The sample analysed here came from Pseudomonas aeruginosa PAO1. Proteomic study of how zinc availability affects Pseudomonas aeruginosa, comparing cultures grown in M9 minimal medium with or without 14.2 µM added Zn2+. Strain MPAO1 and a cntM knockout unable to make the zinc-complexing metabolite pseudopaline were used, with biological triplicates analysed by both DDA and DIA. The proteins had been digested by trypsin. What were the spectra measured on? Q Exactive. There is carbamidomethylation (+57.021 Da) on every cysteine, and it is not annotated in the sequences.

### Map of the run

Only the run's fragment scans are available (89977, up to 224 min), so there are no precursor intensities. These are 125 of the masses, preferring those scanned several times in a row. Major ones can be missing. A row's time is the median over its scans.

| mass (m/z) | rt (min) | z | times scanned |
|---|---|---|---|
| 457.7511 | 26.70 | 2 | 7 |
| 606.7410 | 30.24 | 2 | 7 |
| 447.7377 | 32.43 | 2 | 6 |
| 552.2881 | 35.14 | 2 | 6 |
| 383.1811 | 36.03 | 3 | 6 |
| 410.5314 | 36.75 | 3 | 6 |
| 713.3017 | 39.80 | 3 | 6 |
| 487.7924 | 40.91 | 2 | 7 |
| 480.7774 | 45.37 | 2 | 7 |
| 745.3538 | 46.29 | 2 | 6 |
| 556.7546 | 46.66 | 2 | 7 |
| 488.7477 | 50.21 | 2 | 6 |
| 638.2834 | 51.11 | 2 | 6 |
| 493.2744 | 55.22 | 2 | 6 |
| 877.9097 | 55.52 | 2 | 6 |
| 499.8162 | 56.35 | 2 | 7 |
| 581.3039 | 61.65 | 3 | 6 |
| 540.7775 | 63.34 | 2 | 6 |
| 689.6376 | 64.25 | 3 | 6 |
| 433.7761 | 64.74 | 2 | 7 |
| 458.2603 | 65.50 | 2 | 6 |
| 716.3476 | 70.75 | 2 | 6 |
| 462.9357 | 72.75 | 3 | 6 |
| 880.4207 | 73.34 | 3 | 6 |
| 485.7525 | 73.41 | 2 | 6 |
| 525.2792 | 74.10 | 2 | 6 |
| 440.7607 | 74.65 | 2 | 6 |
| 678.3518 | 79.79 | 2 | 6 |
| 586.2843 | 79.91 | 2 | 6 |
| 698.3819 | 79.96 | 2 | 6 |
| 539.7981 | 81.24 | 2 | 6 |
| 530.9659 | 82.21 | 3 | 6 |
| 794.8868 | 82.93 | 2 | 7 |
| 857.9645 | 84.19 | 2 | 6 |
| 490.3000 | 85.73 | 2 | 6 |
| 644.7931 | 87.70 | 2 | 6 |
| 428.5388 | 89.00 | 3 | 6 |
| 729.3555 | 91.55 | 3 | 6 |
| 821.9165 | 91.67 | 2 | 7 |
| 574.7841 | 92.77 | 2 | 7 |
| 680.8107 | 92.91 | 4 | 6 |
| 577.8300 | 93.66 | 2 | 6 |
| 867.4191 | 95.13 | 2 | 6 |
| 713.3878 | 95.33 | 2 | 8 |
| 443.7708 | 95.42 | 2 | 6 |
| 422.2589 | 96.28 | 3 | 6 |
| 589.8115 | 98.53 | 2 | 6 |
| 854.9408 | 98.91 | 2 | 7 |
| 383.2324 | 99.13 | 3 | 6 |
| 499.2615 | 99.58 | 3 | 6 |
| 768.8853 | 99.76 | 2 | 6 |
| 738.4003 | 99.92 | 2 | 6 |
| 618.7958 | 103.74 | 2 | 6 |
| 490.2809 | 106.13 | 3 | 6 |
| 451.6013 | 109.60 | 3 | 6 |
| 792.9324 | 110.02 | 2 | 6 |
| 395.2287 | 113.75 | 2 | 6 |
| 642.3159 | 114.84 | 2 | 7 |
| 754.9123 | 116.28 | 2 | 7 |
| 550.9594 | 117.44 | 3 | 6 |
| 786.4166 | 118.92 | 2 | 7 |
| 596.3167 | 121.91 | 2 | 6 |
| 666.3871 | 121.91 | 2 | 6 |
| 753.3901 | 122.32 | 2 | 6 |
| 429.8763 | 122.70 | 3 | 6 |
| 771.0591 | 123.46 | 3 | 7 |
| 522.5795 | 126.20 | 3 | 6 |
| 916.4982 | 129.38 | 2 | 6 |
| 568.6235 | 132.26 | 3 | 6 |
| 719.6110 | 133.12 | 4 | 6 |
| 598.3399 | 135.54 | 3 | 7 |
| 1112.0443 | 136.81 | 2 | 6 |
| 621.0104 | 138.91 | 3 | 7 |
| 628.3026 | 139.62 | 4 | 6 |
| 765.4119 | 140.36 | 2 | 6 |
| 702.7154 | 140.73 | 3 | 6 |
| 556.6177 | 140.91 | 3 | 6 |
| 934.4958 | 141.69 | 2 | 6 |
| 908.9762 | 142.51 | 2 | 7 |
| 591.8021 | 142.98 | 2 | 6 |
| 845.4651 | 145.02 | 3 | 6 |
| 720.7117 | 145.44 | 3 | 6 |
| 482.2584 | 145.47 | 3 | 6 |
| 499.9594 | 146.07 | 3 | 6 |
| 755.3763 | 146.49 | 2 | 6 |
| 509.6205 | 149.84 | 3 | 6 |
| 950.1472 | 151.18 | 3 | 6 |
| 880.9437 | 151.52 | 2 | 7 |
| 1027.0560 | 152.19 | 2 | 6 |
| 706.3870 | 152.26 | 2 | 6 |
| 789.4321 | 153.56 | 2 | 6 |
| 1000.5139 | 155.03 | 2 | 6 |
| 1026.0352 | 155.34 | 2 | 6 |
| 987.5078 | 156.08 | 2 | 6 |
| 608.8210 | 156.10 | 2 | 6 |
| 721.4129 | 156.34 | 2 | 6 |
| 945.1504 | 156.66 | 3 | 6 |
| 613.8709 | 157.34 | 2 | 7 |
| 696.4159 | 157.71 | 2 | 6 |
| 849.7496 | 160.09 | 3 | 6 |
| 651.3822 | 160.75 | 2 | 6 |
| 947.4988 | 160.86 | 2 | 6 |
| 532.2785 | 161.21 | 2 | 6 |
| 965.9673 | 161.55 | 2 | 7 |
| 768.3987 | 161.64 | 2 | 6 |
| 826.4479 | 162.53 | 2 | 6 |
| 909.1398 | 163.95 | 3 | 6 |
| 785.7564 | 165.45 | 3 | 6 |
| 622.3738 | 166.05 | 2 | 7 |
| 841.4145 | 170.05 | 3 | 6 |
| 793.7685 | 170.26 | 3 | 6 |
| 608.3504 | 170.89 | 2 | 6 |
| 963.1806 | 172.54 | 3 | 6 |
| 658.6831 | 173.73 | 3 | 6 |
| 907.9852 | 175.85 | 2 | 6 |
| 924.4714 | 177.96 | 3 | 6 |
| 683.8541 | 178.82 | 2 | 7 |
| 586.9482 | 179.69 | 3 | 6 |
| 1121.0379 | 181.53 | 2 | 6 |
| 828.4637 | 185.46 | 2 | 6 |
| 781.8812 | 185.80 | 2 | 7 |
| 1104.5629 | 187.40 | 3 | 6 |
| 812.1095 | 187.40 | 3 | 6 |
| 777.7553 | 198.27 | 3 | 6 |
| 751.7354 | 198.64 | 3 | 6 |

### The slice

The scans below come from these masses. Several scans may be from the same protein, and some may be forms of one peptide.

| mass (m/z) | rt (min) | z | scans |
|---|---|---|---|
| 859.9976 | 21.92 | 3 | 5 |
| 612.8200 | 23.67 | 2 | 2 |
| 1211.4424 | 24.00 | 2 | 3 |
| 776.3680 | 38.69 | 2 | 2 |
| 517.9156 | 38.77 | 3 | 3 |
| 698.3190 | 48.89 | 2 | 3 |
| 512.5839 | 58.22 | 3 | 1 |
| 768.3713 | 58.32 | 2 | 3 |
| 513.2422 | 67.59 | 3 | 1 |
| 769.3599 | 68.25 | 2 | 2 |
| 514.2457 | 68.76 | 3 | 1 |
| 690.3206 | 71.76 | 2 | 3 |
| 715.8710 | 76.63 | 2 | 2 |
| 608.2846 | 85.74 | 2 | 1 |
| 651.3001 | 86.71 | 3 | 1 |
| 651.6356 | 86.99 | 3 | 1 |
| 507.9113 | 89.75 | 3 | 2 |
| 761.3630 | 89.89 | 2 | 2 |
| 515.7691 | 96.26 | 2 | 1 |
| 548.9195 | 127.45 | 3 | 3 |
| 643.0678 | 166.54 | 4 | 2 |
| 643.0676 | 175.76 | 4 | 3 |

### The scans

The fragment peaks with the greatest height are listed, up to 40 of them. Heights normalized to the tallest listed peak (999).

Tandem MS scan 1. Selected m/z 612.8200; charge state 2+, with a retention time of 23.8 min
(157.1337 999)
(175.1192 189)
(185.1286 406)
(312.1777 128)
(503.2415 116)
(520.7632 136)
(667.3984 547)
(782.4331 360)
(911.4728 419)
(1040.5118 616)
Assigned peaks: [(157.1337, "a2+"), (175.1192, "y1+"), (185.1286, "b2+"), (312.1777, "y2+"), (520.7632, "y9++"), (667.3984, "y6+"), (782.4331, "y7+"), (911.4728, "y8+"), (1040.5118, "y9+")]
Peptide: AIEEDGGKIHR (high, 99%)

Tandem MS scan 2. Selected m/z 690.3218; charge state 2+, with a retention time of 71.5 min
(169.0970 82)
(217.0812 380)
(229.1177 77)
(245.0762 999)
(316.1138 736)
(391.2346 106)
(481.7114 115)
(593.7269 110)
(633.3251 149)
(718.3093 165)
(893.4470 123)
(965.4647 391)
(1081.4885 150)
Assigned peaks: [(217.0812, "a2+"), (245.0762, "b2+"), (316.1138, "b3+"), (391.2346, "y3+"), (965.4647, "y8+")]
Peptide: DEAVTEQSEMLK (fairly high, 90%)

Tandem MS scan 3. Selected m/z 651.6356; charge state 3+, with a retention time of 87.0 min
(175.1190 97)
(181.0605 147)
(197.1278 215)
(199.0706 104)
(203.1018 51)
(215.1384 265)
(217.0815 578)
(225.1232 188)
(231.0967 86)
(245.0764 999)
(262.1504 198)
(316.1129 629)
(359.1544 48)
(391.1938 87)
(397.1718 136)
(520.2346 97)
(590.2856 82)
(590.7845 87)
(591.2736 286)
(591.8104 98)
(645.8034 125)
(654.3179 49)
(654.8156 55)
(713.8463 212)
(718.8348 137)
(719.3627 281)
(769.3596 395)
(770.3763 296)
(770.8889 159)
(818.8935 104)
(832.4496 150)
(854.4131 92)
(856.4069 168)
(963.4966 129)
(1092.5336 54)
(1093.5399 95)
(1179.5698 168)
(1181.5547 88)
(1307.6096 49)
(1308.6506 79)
Assigned peaks: [(175.1190, "y1+"), (203.1018, "TE-CO internal"), (217.0815, "a2+"), (231.0967, "TE internal"), (245.0764, "b2+"), (262.1504, "y2+"), (316.1129, "b3+"), (359.1544, "TEQ internal"), (391.1938, "y3+"), (397.1718, "b4-H2O+"), (520.2346, "y4+"), (590.2856, "y10++"), (590.7845, "y10++ isotope"), (591.2736, "y5+"), (645.8034, "y11-NH3++"), (654.3179, "y11++"), (654.8156, "y11++ isotope"), (718.8348, "y12++"), (719.3627, "y6+"), (769.3596, "y13++"), (818.8935, "y14++"), (832.4496, "y7+"), (854.4131, "y15++"), (963.4966, "y8+"), (1092.5336, "y9+"), (1093.5399, "y9+ isotope"), (1179.5698, "y10+")]
Peptide: DEAVTEQSEMLKAEESR isolated at M+1 (high, 99%)

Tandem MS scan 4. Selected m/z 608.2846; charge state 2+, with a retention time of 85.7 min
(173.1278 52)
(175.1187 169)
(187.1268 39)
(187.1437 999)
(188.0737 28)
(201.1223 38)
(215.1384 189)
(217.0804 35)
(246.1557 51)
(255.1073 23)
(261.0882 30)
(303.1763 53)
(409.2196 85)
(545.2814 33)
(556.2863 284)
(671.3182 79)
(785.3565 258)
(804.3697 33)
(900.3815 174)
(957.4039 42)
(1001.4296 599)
Assigned peaks: [(175.1187, "y1+"), (187.1437, "a2+"), (215.1384, "b2+"), (217.0804, "TD internal"), (246.1557, "y2+"), (409.2196, "y3+"), (556.2863, "y4+"), (671.3182, "y5+"), (785.3565, "y6+"), (900.3815, "y7+"), (1001.4296, "y8+")]
Peptide: TLTDNDFYAR (high, 99%)

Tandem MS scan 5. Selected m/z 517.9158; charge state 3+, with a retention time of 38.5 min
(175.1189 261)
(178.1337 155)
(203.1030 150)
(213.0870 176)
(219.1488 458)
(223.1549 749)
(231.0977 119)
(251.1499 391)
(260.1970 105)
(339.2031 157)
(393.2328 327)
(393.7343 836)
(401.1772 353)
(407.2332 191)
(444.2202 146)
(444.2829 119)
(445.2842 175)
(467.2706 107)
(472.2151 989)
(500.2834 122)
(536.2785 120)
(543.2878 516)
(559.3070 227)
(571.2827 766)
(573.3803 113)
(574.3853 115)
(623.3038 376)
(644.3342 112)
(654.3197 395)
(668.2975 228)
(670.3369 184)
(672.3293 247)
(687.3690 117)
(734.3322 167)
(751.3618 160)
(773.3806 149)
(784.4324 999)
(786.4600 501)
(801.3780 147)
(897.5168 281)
Assigned peaks: [(260.1970, "y2+"), (401.1772, "b3+"), (407.2332, "y3+"), (444.2202, "a4+"), (472.2151, "b4+"), (536.2785, "y4+"), (543.2878, "a5+"), (559.3070, "y5-CH4SO+"), (571.2827, "b5+"), (623.3038, "y5+"), (644.3342, "a6+"), (654.3197, "b6-H2O+"), (672.3293, "b6+"), (687.3690, "y6-CH4SO+"), (734.3322, "y6-NH3+"), (751.3618, "y6+"), (773.3806, "a7+"), (801.3780, "b7+")]
Peptide: RDEAVTEQSEM(ox)LK (high, 99%)

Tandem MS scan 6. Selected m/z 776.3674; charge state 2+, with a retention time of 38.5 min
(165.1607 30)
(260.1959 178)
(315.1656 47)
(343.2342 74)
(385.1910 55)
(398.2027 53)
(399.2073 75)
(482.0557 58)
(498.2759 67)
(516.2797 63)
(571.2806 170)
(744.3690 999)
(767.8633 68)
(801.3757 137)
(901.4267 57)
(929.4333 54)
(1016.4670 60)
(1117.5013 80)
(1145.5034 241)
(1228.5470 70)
Same neutral mass as scan 5, at another charge and at about the same time. Shared peaks include that scan's b5+, b7+ and y2+.
Assigned peaks: [(260.1959, "y2+"), (343.2342, "y3-CH4SO+"), (571.2806, "b5+"), (744.3690, "p-CH4SO++"), (767.8633, "p-NH3++"), (801.3757, "b7+"), (929.4333, "b8+"), (1016.4670, "b9+"), (1145.5034, "b10+"), (1228.5470, "b11-CH4SO+")]
Peptide: RDEAVTEQSEM(ox)LK (high, 99%)

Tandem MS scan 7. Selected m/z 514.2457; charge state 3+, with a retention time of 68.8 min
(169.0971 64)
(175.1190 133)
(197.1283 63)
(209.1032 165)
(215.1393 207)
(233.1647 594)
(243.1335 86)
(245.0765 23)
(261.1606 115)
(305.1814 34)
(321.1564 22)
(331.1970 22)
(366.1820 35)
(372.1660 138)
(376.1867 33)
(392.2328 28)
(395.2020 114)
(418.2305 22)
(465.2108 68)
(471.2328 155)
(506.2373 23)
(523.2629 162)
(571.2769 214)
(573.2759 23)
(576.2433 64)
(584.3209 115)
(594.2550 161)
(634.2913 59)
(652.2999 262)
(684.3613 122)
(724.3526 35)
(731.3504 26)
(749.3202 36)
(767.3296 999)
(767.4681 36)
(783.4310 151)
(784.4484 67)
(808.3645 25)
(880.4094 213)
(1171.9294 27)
Assigned peaks: [(209.1032, "b2+"), (305.1814, "y3+"), (366.1820, "b6++"), (372.1660, "b3+"), (465.2108, "y4+"), (471.2328, "b4+"), (576.2433, "y5-H2O+"), (584.3209, "b5+"), (594.2550, "y5+"), (731.3504, "b6+")]
Peptide: AHYVLM(ox)NVECSAK isolated at M+3 (high, 99%)

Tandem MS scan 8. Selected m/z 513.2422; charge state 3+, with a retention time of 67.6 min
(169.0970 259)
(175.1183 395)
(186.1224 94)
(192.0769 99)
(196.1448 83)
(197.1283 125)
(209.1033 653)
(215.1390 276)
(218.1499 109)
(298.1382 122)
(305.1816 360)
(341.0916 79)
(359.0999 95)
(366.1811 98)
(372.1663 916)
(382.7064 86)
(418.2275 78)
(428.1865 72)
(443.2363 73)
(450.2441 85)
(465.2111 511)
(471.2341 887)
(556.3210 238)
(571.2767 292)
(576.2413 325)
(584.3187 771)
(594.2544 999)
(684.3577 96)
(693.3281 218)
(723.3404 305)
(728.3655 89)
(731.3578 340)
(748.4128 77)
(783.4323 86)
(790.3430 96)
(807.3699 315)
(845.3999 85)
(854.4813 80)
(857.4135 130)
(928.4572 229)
Assigned peaks: [(209.1033, "b2+"), (218.1499, "y2+"), (305.1816, "y3+"), (366.1811, "b6++"), (372.1663, "b3+"), (465.2111, "y4+"), (471.2341, "b4+"), (556.3210, "a5+"), (576.2413, "y5-H2O+"), (584.3187, "b5+"), (594.2544, "y5+"), (693.3281, "y6+"), (731.3578, "b6+"), (790.3430, "y7-NH3+"), (807.3699, "y7+"), (845.3999, "b7+")]
Peptide: AHYVLM(ox)NVECSAK (high, 99%)

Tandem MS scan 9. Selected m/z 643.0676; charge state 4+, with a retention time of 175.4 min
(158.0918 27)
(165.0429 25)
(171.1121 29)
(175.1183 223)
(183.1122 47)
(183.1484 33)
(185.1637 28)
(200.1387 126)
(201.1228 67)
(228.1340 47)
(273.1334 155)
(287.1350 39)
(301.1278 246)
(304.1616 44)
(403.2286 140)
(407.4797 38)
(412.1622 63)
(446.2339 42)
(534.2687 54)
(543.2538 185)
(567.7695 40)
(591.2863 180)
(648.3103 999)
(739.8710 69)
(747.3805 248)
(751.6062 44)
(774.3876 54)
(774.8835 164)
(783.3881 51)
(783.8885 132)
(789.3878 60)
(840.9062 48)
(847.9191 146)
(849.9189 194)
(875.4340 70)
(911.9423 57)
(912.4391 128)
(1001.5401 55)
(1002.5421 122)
Assigned peaks: [(158.0918, "y1-NH3+"), (175.1183, "y1+"), (200.1387, "QV-CO internal"), (228.1340, "QV internal"), (273.1334, "a2+"), (287.1350, "y2-NH3+"), (301.1278, "b2+"), (304.1616, "y2+"), (403.2286, "y3+"), (412.1622, "b3-H2O+"), (534.2687, "y4+"), (543.2538, "b4+"), (591.2863, "y5+"), (648.3103, "y6+"), (739.8710, "b12++"), (747.3805, "y7+"), (774.3876, "b13-H2O++"), (783.3881, "b13++"), (789.3878, "b6+"), (875.4340, "y8+"), (911.9423, "b15++"), (1001.5401, "b8+")]
Peptide: HYEIVFLVHPDQSEQVGGMVER (high, 99%)

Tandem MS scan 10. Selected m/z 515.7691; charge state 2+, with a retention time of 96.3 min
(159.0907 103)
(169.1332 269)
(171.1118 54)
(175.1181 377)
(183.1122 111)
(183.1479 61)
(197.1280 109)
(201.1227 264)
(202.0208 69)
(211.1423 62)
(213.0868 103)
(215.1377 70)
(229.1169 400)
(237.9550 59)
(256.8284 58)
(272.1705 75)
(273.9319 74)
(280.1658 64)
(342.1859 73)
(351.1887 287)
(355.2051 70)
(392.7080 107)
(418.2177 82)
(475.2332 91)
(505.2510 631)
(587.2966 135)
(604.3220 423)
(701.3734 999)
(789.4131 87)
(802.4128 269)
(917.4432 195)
Assigned peaks: [(159.0907, "imm(W)"), (169.1332, "PV-CO internal"), (175.1181, "y1+"), (197.1280, "PV internal"), (201.1227, "a2+"), (229.1169, "b2+"), (342.1859, "y6-H2O++"), (351.1887, "y6++"), (392.7080, "y7-H2O++"), (418.2177, "y3+"), (505.2510, "y4+"), (587.2966, "y5-NH3+"), (604.3220, "y5+"), (701.3734, "y6+"), (802.4128, "y7+"), (917.4432, "y8+")]
Peptide: LDTPVSGWR (high, 99%)

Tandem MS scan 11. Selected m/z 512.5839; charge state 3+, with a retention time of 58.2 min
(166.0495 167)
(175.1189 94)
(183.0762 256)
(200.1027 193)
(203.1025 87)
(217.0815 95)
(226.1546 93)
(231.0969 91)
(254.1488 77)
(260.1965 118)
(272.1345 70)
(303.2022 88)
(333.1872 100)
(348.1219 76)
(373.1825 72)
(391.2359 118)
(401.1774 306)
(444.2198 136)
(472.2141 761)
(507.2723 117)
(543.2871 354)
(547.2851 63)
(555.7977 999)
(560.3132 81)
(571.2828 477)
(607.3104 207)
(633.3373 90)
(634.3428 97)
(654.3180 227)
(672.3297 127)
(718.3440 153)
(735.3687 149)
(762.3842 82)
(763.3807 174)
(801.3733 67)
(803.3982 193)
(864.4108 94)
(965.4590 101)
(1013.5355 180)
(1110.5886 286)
Compared with scan 6, this peptide measures about 15.99 Da lighter. Recurring here: scan 6's b5+, b7+ and y2+.
Assigned peaks: [(203.1025, "TE-CO internal"), (217.0815, "SE internal"), (231.0969, "TE internal"), (260.1965, "y2+"), (272.1345, "b2+"), (348.1219, "SEM internal"), (373.1825, "a3+"), (391.2359, "y3+"), (401.1774, "b3+"), (444.2198, "a4+"), (472.2141, "b4+"), (543.2871, "a5+"), (571.2828, "b5+"), (607.3104, "y5+"), (654.3180, "b6-H2O+"), (672.3297, "b6+"), (718.3440, "y6-NH3+"), (735.3687, "y6+"), (801.3733, "b7+"), (864.4108, "y7+"), (965.4590, "y8+")]
Peptide: RDEAVTEQSEMLK (high, 99%)
Probable second peptide in the scan: AQPKPPINENISAR/3 at m/z 512.28, with y1+ 175.1189, b2+ 200.1027, y3+ 333.1872, y5+ 560.3132, y7+ 803.3982, y9+ 1013.5355, y10+ 1110.5886

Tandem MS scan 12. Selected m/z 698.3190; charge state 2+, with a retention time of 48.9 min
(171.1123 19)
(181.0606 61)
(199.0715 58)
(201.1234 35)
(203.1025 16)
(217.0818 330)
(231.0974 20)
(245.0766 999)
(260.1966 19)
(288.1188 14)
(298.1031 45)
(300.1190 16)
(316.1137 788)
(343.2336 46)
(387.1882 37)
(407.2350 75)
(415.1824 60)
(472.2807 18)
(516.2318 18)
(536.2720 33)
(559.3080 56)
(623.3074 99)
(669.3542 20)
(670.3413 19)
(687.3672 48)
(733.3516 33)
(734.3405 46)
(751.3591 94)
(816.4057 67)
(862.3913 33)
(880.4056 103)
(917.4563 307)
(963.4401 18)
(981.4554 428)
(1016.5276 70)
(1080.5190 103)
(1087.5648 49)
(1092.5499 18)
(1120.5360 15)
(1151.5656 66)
Against scan 2, this peptide measures about 15.99 Da heavier. Recurring here: that scan's b2+ and b3+. Shifted by that mass: scan 2's y3+ to 407.2350, y8+ to 981.4554.
Assigned peaks: [(171.1123, "AV internal"), (201.1234, "VT internal"), (203.1025, "TE-CO internal"), (217.0818, "a2+"), (231.0974, "TE internal"), (245.0766, "b2+"), (260.1966, "y2+"), (288.1188, "a3+"), (298.1031, "b3-H2O+"), (316.1137, "b3+"), (343.2336, "y3-CH4SO+"), (387.1882, "a4+"), (407.2350, "y3+"), (415.1824, "b4+"), (516.2318, "b5+"), (536.2720, "y4+"), (559.3080, "y5-CH4SO+"), (623.3074, "y5+"), (687.3672, "y6-CH4SO+"), (733.3516, "y6-H2O+"), (734.3405, "y6-NH3+"), (751.3591, "y6+"), (816.4057, "y7-CH4SO+"), (862.3913, "y7-H2O+"), (880.4056, "y7+"), (917.4563, "y8-CH4SO+"), (963.4401, "y8-H2O+"), (981.4554, "y8+"), (1016.5276, "y9-CH4SO+"), (1080.5190, "y9+"), (1087.5648, "y10-CH4SO+"), (1151.5656, "y10+")]
Peptide: DEAVTEQSEM(ox)LK (high, 99%)

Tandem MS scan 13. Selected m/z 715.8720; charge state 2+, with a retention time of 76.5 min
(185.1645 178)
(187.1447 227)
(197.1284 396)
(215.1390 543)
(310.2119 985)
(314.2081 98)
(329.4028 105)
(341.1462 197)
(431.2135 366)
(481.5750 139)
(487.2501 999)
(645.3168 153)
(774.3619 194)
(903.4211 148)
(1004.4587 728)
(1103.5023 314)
Assigned peaks: [(187.1447, "a2+"), (197.1284, "b2-H2O+"), (215.1390, "b2+"), (310.2119, "b3-H2O+"), (314.2081, "TLV internal"), (341.1462, "PNE internal"), (487.2501, "y4+"), (645.3168, "y6+"), (774.3619, "y7+"), (903.4211, "y8+"), (1004.4587, "y9+"), (1103.5023, "y10+")]
Peptide: ITLVTEEGTPNEK (high, 99%)

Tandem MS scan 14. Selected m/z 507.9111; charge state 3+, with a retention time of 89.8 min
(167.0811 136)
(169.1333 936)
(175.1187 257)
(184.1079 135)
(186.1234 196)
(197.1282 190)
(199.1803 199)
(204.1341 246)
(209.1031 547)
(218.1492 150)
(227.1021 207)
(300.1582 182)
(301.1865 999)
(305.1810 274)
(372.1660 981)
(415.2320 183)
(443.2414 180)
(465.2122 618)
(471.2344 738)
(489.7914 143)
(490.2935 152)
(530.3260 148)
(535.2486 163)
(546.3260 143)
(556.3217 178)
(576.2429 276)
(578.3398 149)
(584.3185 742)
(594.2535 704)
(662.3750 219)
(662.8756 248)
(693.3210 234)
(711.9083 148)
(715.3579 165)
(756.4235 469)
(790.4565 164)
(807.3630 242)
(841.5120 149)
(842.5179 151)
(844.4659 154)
Relative to scan 8, the neutral mass is about 15.99 Da lighter. The peaks in common include that scan's b4+, b5+, y2+, y3+, y4+, y5+, y6+ and y7+. Shifted by that mass: that scan's b6+ to 715.3579.
Assigned peaks: [(209.1031, "b2+"), (218.1492, "y2+"), (305.1810, "y3+"), (372.1660, "b3+"), (443.2414, "a4+"), (465.2122, "y4+"), (471.2344, "b4+"), (556.3217, "a5+"), (576.2429, "y5-H2O+"), (584.3185, "b5+"), (594.2535, "y5+"), (693.3210, "y6+"), (715.3579, "b6+"), (807.3630, "y7+")]
Peptide: AHYVLMNVECSAK (high, 99%)

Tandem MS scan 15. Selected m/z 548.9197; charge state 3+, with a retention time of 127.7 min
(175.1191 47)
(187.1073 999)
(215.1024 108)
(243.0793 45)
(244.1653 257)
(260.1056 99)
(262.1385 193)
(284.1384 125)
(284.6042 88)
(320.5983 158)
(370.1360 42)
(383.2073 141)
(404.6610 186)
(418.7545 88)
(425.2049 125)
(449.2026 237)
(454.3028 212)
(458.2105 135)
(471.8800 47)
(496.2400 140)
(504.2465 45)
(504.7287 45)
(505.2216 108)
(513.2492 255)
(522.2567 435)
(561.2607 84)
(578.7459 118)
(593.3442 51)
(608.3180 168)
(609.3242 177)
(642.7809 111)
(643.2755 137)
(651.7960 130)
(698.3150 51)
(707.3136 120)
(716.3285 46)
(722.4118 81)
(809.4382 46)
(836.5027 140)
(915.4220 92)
Assigned peaks: none made
Peptide: unidentified

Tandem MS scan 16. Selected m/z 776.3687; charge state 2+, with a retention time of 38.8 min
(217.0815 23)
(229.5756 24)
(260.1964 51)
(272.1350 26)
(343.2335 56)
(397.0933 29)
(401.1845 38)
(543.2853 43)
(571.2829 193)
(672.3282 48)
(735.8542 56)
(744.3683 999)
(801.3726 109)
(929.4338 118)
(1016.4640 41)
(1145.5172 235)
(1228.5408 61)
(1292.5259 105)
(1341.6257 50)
The same precursor as scan 6 and at about the same time. The peaks in common include scan 6's b5+, b7+, b8+, b9+, b10+ and y2+.
Assigned peaks: [(217.0815, "SE internal"), (260.1964, "y2+"), (272.1350, "b2+"), (343.2335, "y3-CH4SO+"), (543.2853, "a5+"), (571.2829, "b5+"), (672.3282, "b6+"), (744.3683, "p-CH4SO++"), (801.3726, "b7+"), (929.4338, "b8+"), (1016.4640, "b9+"), (1145.5172, "b10+"), (1228.5408, "b11-CH4SO+"), (1341.6257, "b12-CH4SO+")]
Peptide: RDEAVTEQSEM(ox)LK (high, 99%)

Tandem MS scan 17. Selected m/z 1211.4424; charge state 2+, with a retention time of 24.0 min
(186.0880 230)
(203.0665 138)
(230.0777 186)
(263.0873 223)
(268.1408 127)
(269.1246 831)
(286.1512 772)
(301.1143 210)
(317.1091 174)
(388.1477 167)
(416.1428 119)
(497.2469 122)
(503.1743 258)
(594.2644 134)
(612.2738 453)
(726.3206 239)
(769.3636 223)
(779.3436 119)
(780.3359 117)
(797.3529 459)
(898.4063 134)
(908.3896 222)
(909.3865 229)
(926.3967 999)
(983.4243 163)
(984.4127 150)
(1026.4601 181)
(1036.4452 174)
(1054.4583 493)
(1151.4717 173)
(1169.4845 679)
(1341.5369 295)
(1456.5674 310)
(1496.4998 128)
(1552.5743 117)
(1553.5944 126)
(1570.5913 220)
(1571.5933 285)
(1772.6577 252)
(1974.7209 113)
Assigned peaks: [(186.0880, "NA internal"), (203.0665, "SD internal"), (230.0777, "ND internal"), (263.0873, "y2+"), (268.1408, "b2-H2O+"), (269.1246, "b2-NH3+"), (286.1512, "b2+"), (301.1143, "DNA internal"), (317.1091, "DNS internal"), (388.1477, "SDNA internal"), (416.1428, "DNAD internal"), (497.2469, "b4+"), (594.2644, "b5-H2O+"), (612.2738, "b5+"), (726.3206, "b6+"), (769.3636, "a7+"), (779.3436, "b7-H2O+"), (780.3359, "b7-NH3+"), (797.3529, "b7+"), (898.4063, "a8+"), (908.3896, "b8-H2O+"), (909.3865, "b8-H2O+ isotope"), (926.3967, "b8+"), (983.4243, "b9+"), (1026.4601, "a10+"), (1036.4452, "b10-H2O+"), (1054.4583, "b10+"), (1151.4717, "b11-H2O+"), (1169.4845, "b11+"), (1341.5369, "b13+"), (1456.5674, "b14+"), (1496.4998, "y15+"), (1552.5743, "b15-H2O+"), (1553.5944, "b15-NH3+"), (1570.5913, "b15+"), (1571.5933, "b15+ isotope"), (1772.6577, "b17+"), (1974.7209, "b19+")]
Peptide: ERPNDNAEGADGDDNSDSDNADE (high, 99%)

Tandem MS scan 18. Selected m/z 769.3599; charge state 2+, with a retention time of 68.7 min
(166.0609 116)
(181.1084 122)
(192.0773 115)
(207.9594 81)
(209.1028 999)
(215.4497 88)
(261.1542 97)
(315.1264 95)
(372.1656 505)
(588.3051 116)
Assigned peaks: [(181.1084, "a2+"), (209.1028, "b2+"), (372.1656, "b3+")]
Peptide: AHYVLM(ox)NVECSAK (low, 60%) / something else (low, 40%)

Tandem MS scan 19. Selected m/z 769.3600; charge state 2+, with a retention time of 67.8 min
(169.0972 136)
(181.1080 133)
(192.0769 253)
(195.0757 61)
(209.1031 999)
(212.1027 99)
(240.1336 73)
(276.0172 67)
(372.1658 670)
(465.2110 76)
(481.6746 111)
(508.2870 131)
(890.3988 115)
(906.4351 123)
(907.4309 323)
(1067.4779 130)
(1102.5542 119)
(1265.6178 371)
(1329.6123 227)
The same neutral mass as scan 8, in a different charge state and at about the same time. Shared peaks include scan 8's b2+, b3+ and y4+.
Assigned peaks: [(181.1080, "a2+"), (209.1031, "b2+"), (372.1658, "b3+"), (465.2110, "y4+"), (890.3988, "y8-CH4SO+"), (1067.4779, "y9+"), (1102.5542, "y10-CH4SO+"), (1265.6178, "y11-CH4SO+"), (1329.6123, "y11+")]
Peptide: AHYVLM(ox)NVECSAK (fairly high, 90%)

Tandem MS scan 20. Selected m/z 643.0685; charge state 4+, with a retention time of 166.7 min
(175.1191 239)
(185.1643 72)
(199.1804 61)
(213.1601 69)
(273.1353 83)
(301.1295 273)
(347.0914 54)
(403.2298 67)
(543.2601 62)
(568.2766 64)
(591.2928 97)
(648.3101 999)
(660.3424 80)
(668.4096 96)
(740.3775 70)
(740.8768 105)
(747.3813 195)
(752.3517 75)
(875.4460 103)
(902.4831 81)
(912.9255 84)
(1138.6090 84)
Same precursor as scan 9, but 9 min earlier. The peaks in common include that scan's b2+, b4+, y1+, y3+, y5+, y6+, y7+ and y8+.
Assigned peaks: [(175.1191, "y1+"), (185.1643, "IV-CO internal"), (213.1601, "IV internal"), (273.1353, "a2+"), (301.1295, "b2+"), (403.2298, "y3+"), (543.2601, "b4+"), (591.2928, "y5+"), (648.3101, "y6+"), (747.3813, "y7+"), (875.4460, "y8+"), (902.4831, "b7+"), (1138.6090, "b9+")]
Peptide: HYEIVFLVHPDQSEQVGGMVER (fairly high, 90%)

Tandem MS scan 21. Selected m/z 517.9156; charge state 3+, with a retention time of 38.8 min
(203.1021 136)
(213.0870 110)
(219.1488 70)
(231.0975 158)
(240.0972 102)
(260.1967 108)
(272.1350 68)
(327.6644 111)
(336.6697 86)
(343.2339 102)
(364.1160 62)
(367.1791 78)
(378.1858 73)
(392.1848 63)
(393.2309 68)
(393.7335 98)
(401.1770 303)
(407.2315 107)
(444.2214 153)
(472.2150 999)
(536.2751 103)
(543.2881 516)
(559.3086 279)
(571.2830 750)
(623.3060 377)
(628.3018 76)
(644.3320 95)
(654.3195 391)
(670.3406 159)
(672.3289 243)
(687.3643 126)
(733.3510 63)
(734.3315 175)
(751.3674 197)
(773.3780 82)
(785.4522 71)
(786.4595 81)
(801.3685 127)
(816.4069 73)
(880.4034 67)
Same precursor as scan 5 and at about the same time. Recurring here: scan 5's b5+, b6+, b7+, y2+, y3+, y4+, y5+ and y6+.
Assigned peaks: [(203.1021, "TE-CO internal"), (213.0870, "TE-H2O internal"), (231.0975, "TE internal"), (260.1967, "y2+"), (272.1350, "b2+"), (327.6644, "b6-H2O++"), (336.6697, "b6++"), (343.2339, "y3-CH4SO+"), (364.1160, "SEM(ox) internal"), (367.1791, "y6-H2O++"), (392.1848, "b7-H2O++"), (401.1770, "b3+"), (407.2315, "y3+"), (444.2214, "a4+"), (472.2150, "b4+"), (536.2751, "y4+"), (543.2881, "a5+"), (559.3086, "y5-CH4SO+"), (571.2830, "b5+"), (623.3060, "y5+"), (644.3320, "a6+"), (654.3195, "b6-H2O+"), (672.3289, "b6+"), (687.3643, "y6-CH4SO+"), (733.3510, "y6-H2O+"), (734.3315, "y6-NH3+"), (751.3674, "y6+"), (773.3780, "a7+"), (801.3685, "b7+"), (816.4069, "y7-CH4SO+"), (880.4034, "y7+")]
Peptide: RDEAVTEQSEM(ox)LK (high, 99%)

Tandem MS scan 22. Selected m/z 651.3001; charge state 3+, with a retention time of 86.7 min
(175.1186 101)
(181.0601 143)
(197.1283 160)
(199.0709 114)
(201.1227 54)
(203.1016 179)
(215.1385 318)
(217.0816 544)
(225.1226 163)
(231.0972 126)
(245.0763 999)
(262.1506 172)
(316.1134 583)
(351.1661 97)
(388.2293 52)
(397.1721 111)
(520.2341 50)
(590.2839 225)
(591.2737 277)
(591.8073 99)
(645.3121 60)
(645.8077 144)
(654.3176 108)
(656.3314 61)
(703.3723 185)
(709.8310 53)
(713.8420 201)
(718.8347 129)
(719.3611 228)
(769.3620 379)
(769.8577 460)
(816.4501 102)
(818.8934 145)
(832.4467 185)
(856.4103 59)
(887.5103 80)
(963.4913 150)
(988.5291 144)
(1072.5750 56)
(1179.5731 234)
Against scan 2, the neutral mass is about 572.25 Da heavier. Shared peaks include scan 2's b2+ and b3+. Moved by the same mass: that scan's y3+ to 963.4913 (y8+ here).
Assigned peaks: [(175.1186, "y1+"), (201.1227, "VT internal"), (203.1016, "TE-CO internal"), (217.0816, "a2+"), (231.0972, "TE internal"), (245.0763, "b2+"), (262.1506, "y2+"), (316.1134, "b3+"), (397.1721, "b4-H2O+"), (520.2341, "y4+"), (590.2839, "y10++"), (591.2737, "y5+"), (645.3121, "y11-H2O++"), (645.8077, "y11-NH3++"), (654.3176, "y11++"), (709.8310, "y12-H2O++"), (718.8347, "y12++"), (719.3611, "y6+"), (769.3620, "y13++"), (769.8577, "y13++ isotope"), (818.8934, "y14++"), (832.4467, "y7+"), (963.4913, "y8+"), (1179.5731, "y10+")]
Peptide: DEAVTEQSEMLKAEESR (high, 99%)

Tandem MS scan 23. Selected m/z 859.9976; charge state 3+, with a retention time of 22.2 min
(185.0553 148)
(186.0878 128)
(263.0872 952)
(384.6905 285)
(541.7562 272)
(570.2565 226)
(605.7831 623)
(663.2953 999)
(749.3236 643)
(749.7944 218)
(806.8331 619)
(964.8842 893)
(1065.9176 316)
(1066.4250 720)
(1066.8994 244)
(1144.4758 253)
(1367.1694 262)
Assigned peaks: [(186.0878, "NA internal"), (263.0872, "y2+"), (384.6905, "b6++"), (541.7562, "b9++"), (570.2565, "b10++"), (605.7831, "b11++"), (663.2953, "b12++"), (749.3236, "b14++"), (806.8331, "b15++"), (964.8842, "b18++"), (1065.9176, "b20++"), (1066.4250, "b20++ isotope")]
Peptide: RERPNDNAEGADGDDNSDSDNADE (fairly high, 90%)

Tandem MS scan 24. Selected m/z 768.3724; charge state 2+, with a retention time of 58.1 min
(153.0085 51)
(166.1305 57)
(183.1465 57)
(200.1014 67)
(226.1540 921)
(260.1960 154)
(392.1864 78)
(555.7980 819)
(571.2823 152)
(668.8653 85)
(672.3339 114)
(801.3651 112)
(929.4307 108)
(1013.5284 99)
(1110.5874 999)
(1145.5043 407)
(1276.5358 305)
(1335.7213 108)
The same neutral mass as scan 11, at another charge and at about the same time. Shared peaks include scan 11's b5+, b6+, b7+ and y2+.
Assigned peaks: [(260.1960, "y2+"), (392.1864, "b7-H2O++"), (571.2823, "b5+"), (672.3339, "b6+"), (801.3651, "b7+"), (929.4307, "b8+"), (1145.5043, "b10+"), (1276.5358, "b11+")]
Peptide: RDEAVTEQSEMLK (high, 99%)

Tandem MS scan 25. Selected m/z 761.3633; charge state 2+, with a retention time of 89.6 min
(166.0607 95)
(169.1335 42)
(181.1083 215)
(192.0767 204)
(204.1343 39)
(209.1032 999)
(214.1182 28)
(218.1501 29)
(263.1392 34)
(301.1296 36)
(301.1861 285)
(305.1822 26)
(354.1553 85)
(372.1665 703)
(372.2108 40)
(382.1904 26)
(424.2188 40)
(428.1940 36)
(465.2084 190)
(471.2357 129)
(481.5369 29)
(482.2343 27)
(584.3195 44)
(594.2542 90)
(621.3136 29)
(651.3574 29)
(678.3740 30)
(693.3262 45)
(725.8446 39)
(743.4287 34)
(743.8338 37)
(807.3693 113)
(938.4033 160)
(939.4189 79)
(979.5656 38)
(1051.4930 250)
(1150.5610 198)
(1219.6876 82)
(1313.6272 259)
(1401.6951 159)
Same neutral mass as scan 14, at another charge and at about the same time. Recurring here: scan 14's b4+, b5+, y2+, y3+, y4+, y5+, y6+ and y7+.
Assigned peaks: [(181.1083, "a2+"), (209.1032, "b2+"), (214.1182, "NV internal"), (218.1501, "y2+"), (263.1392, "YV internal"), (301.1296, "HY internal"), (305.1822, "y3+"), (354.1553, "b3-H2O+"), (372.1665, "b3+"), (465.2084, "y4+"), (471.2357, "b4+"), (584.3195, "b5+"), (594.2542, "y5+"), (693.3262, "y6+"), (725.8446, "y12++"), (807.3693, "y7+"), (938.4033, "y8+"), (1051.4930, "y9+"), (1150.5610, "y10+"), (1313.6272, "y11+")]
Peptide: AHYVLMNVECSAK (high, 99%)

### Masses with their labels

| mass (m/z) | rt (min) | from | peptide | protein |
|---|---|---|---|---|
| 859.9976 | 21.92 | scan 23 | RERPNDNAEGADGDDNSDSDNADE | rpsF |
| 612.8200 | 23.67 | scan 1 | AIEEDGGKIHR | rpsF |
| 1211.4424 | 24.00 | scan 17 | ERPNDNAEGADGDDNSDSDNADE | rpsF |
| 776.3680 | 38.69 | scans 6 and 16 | RDEAVTEQSEM(ox)LK | rpsF |
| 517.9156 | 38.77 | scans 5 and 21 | RDEAVTEQSEM(ox)LK | rpsF |
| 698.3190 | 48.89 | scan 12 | DEAVTEQSEM(ox)LK | rpsF |
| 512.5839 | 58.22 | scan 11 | RDEAVTEQSEMLK | rpsF |
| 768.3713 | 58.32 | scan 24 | RDEAVTEQSEMLK | rpsF |
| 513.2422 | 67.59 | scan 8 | AHYVLM(ox)NVECSAK | rpsF |
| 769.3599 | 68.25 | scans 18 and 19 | AHYVLM(ox)NVECSAK | rpsF |
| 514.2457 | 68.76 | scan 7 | AHYVLM(ox)NVECSAK isolated at M+3 | rpsF |
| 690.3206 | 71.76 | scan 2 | DEAVTEQSEMLK | rpsF |
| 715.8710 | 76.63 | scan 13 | ITLVTEEGTPNEK | DUF2135 domain-containing protein (Q9HVT4) |
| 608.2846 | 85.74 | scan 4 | TLTDNDFYAR | Lipoprotein-releasing ABC transporter permease subunit (Q9HZL6) |
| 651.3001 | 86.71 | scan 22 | DEAVTEQSEMLKAEESR | rpsF |
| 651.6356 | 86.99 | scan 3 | DEAVTEQSEMLKAEESR isolated at M+1 | rpsF |
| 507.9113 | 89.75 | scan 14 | AHYVLMNVECSAK | rpsF |
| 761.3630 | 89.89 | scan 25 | AHYVLMNVECSAK | rpsF |
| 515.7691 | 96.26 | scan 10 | LDTPVSGWR | DUF2135 domain-containing protein (Q9HVT4) |
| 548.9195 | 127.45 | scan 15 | unlabelled | - |
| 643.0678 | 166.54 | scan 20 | HYEIVFLVHPDQSEQVGGMVER | rpsF |
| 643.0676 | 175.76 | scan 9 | HYEIVFLVHPDQSEQVGGMVER | rpsF |

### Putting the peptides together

- Scans 1, 2, 3, 5, 6, 7, 8, 9, 11, 12, 14, 16, 17, 19, 20, 21, 22, 23, 24 and 25: 8 peptides of Small ribosomal subunit protein bS6 (rpsF, Q9HUM9). These scans cover residues 3-24, 28-38, 57-69, 92-109 and 116-139 of its 139 residues. Scan 18 may belong here too.
- Scans 10 and 13: 2 peptides of DUF2135 domain-containing protein (PA4487, Q9HVT4). These scans cover residues 25-33 and 228-240 of its 263 residues.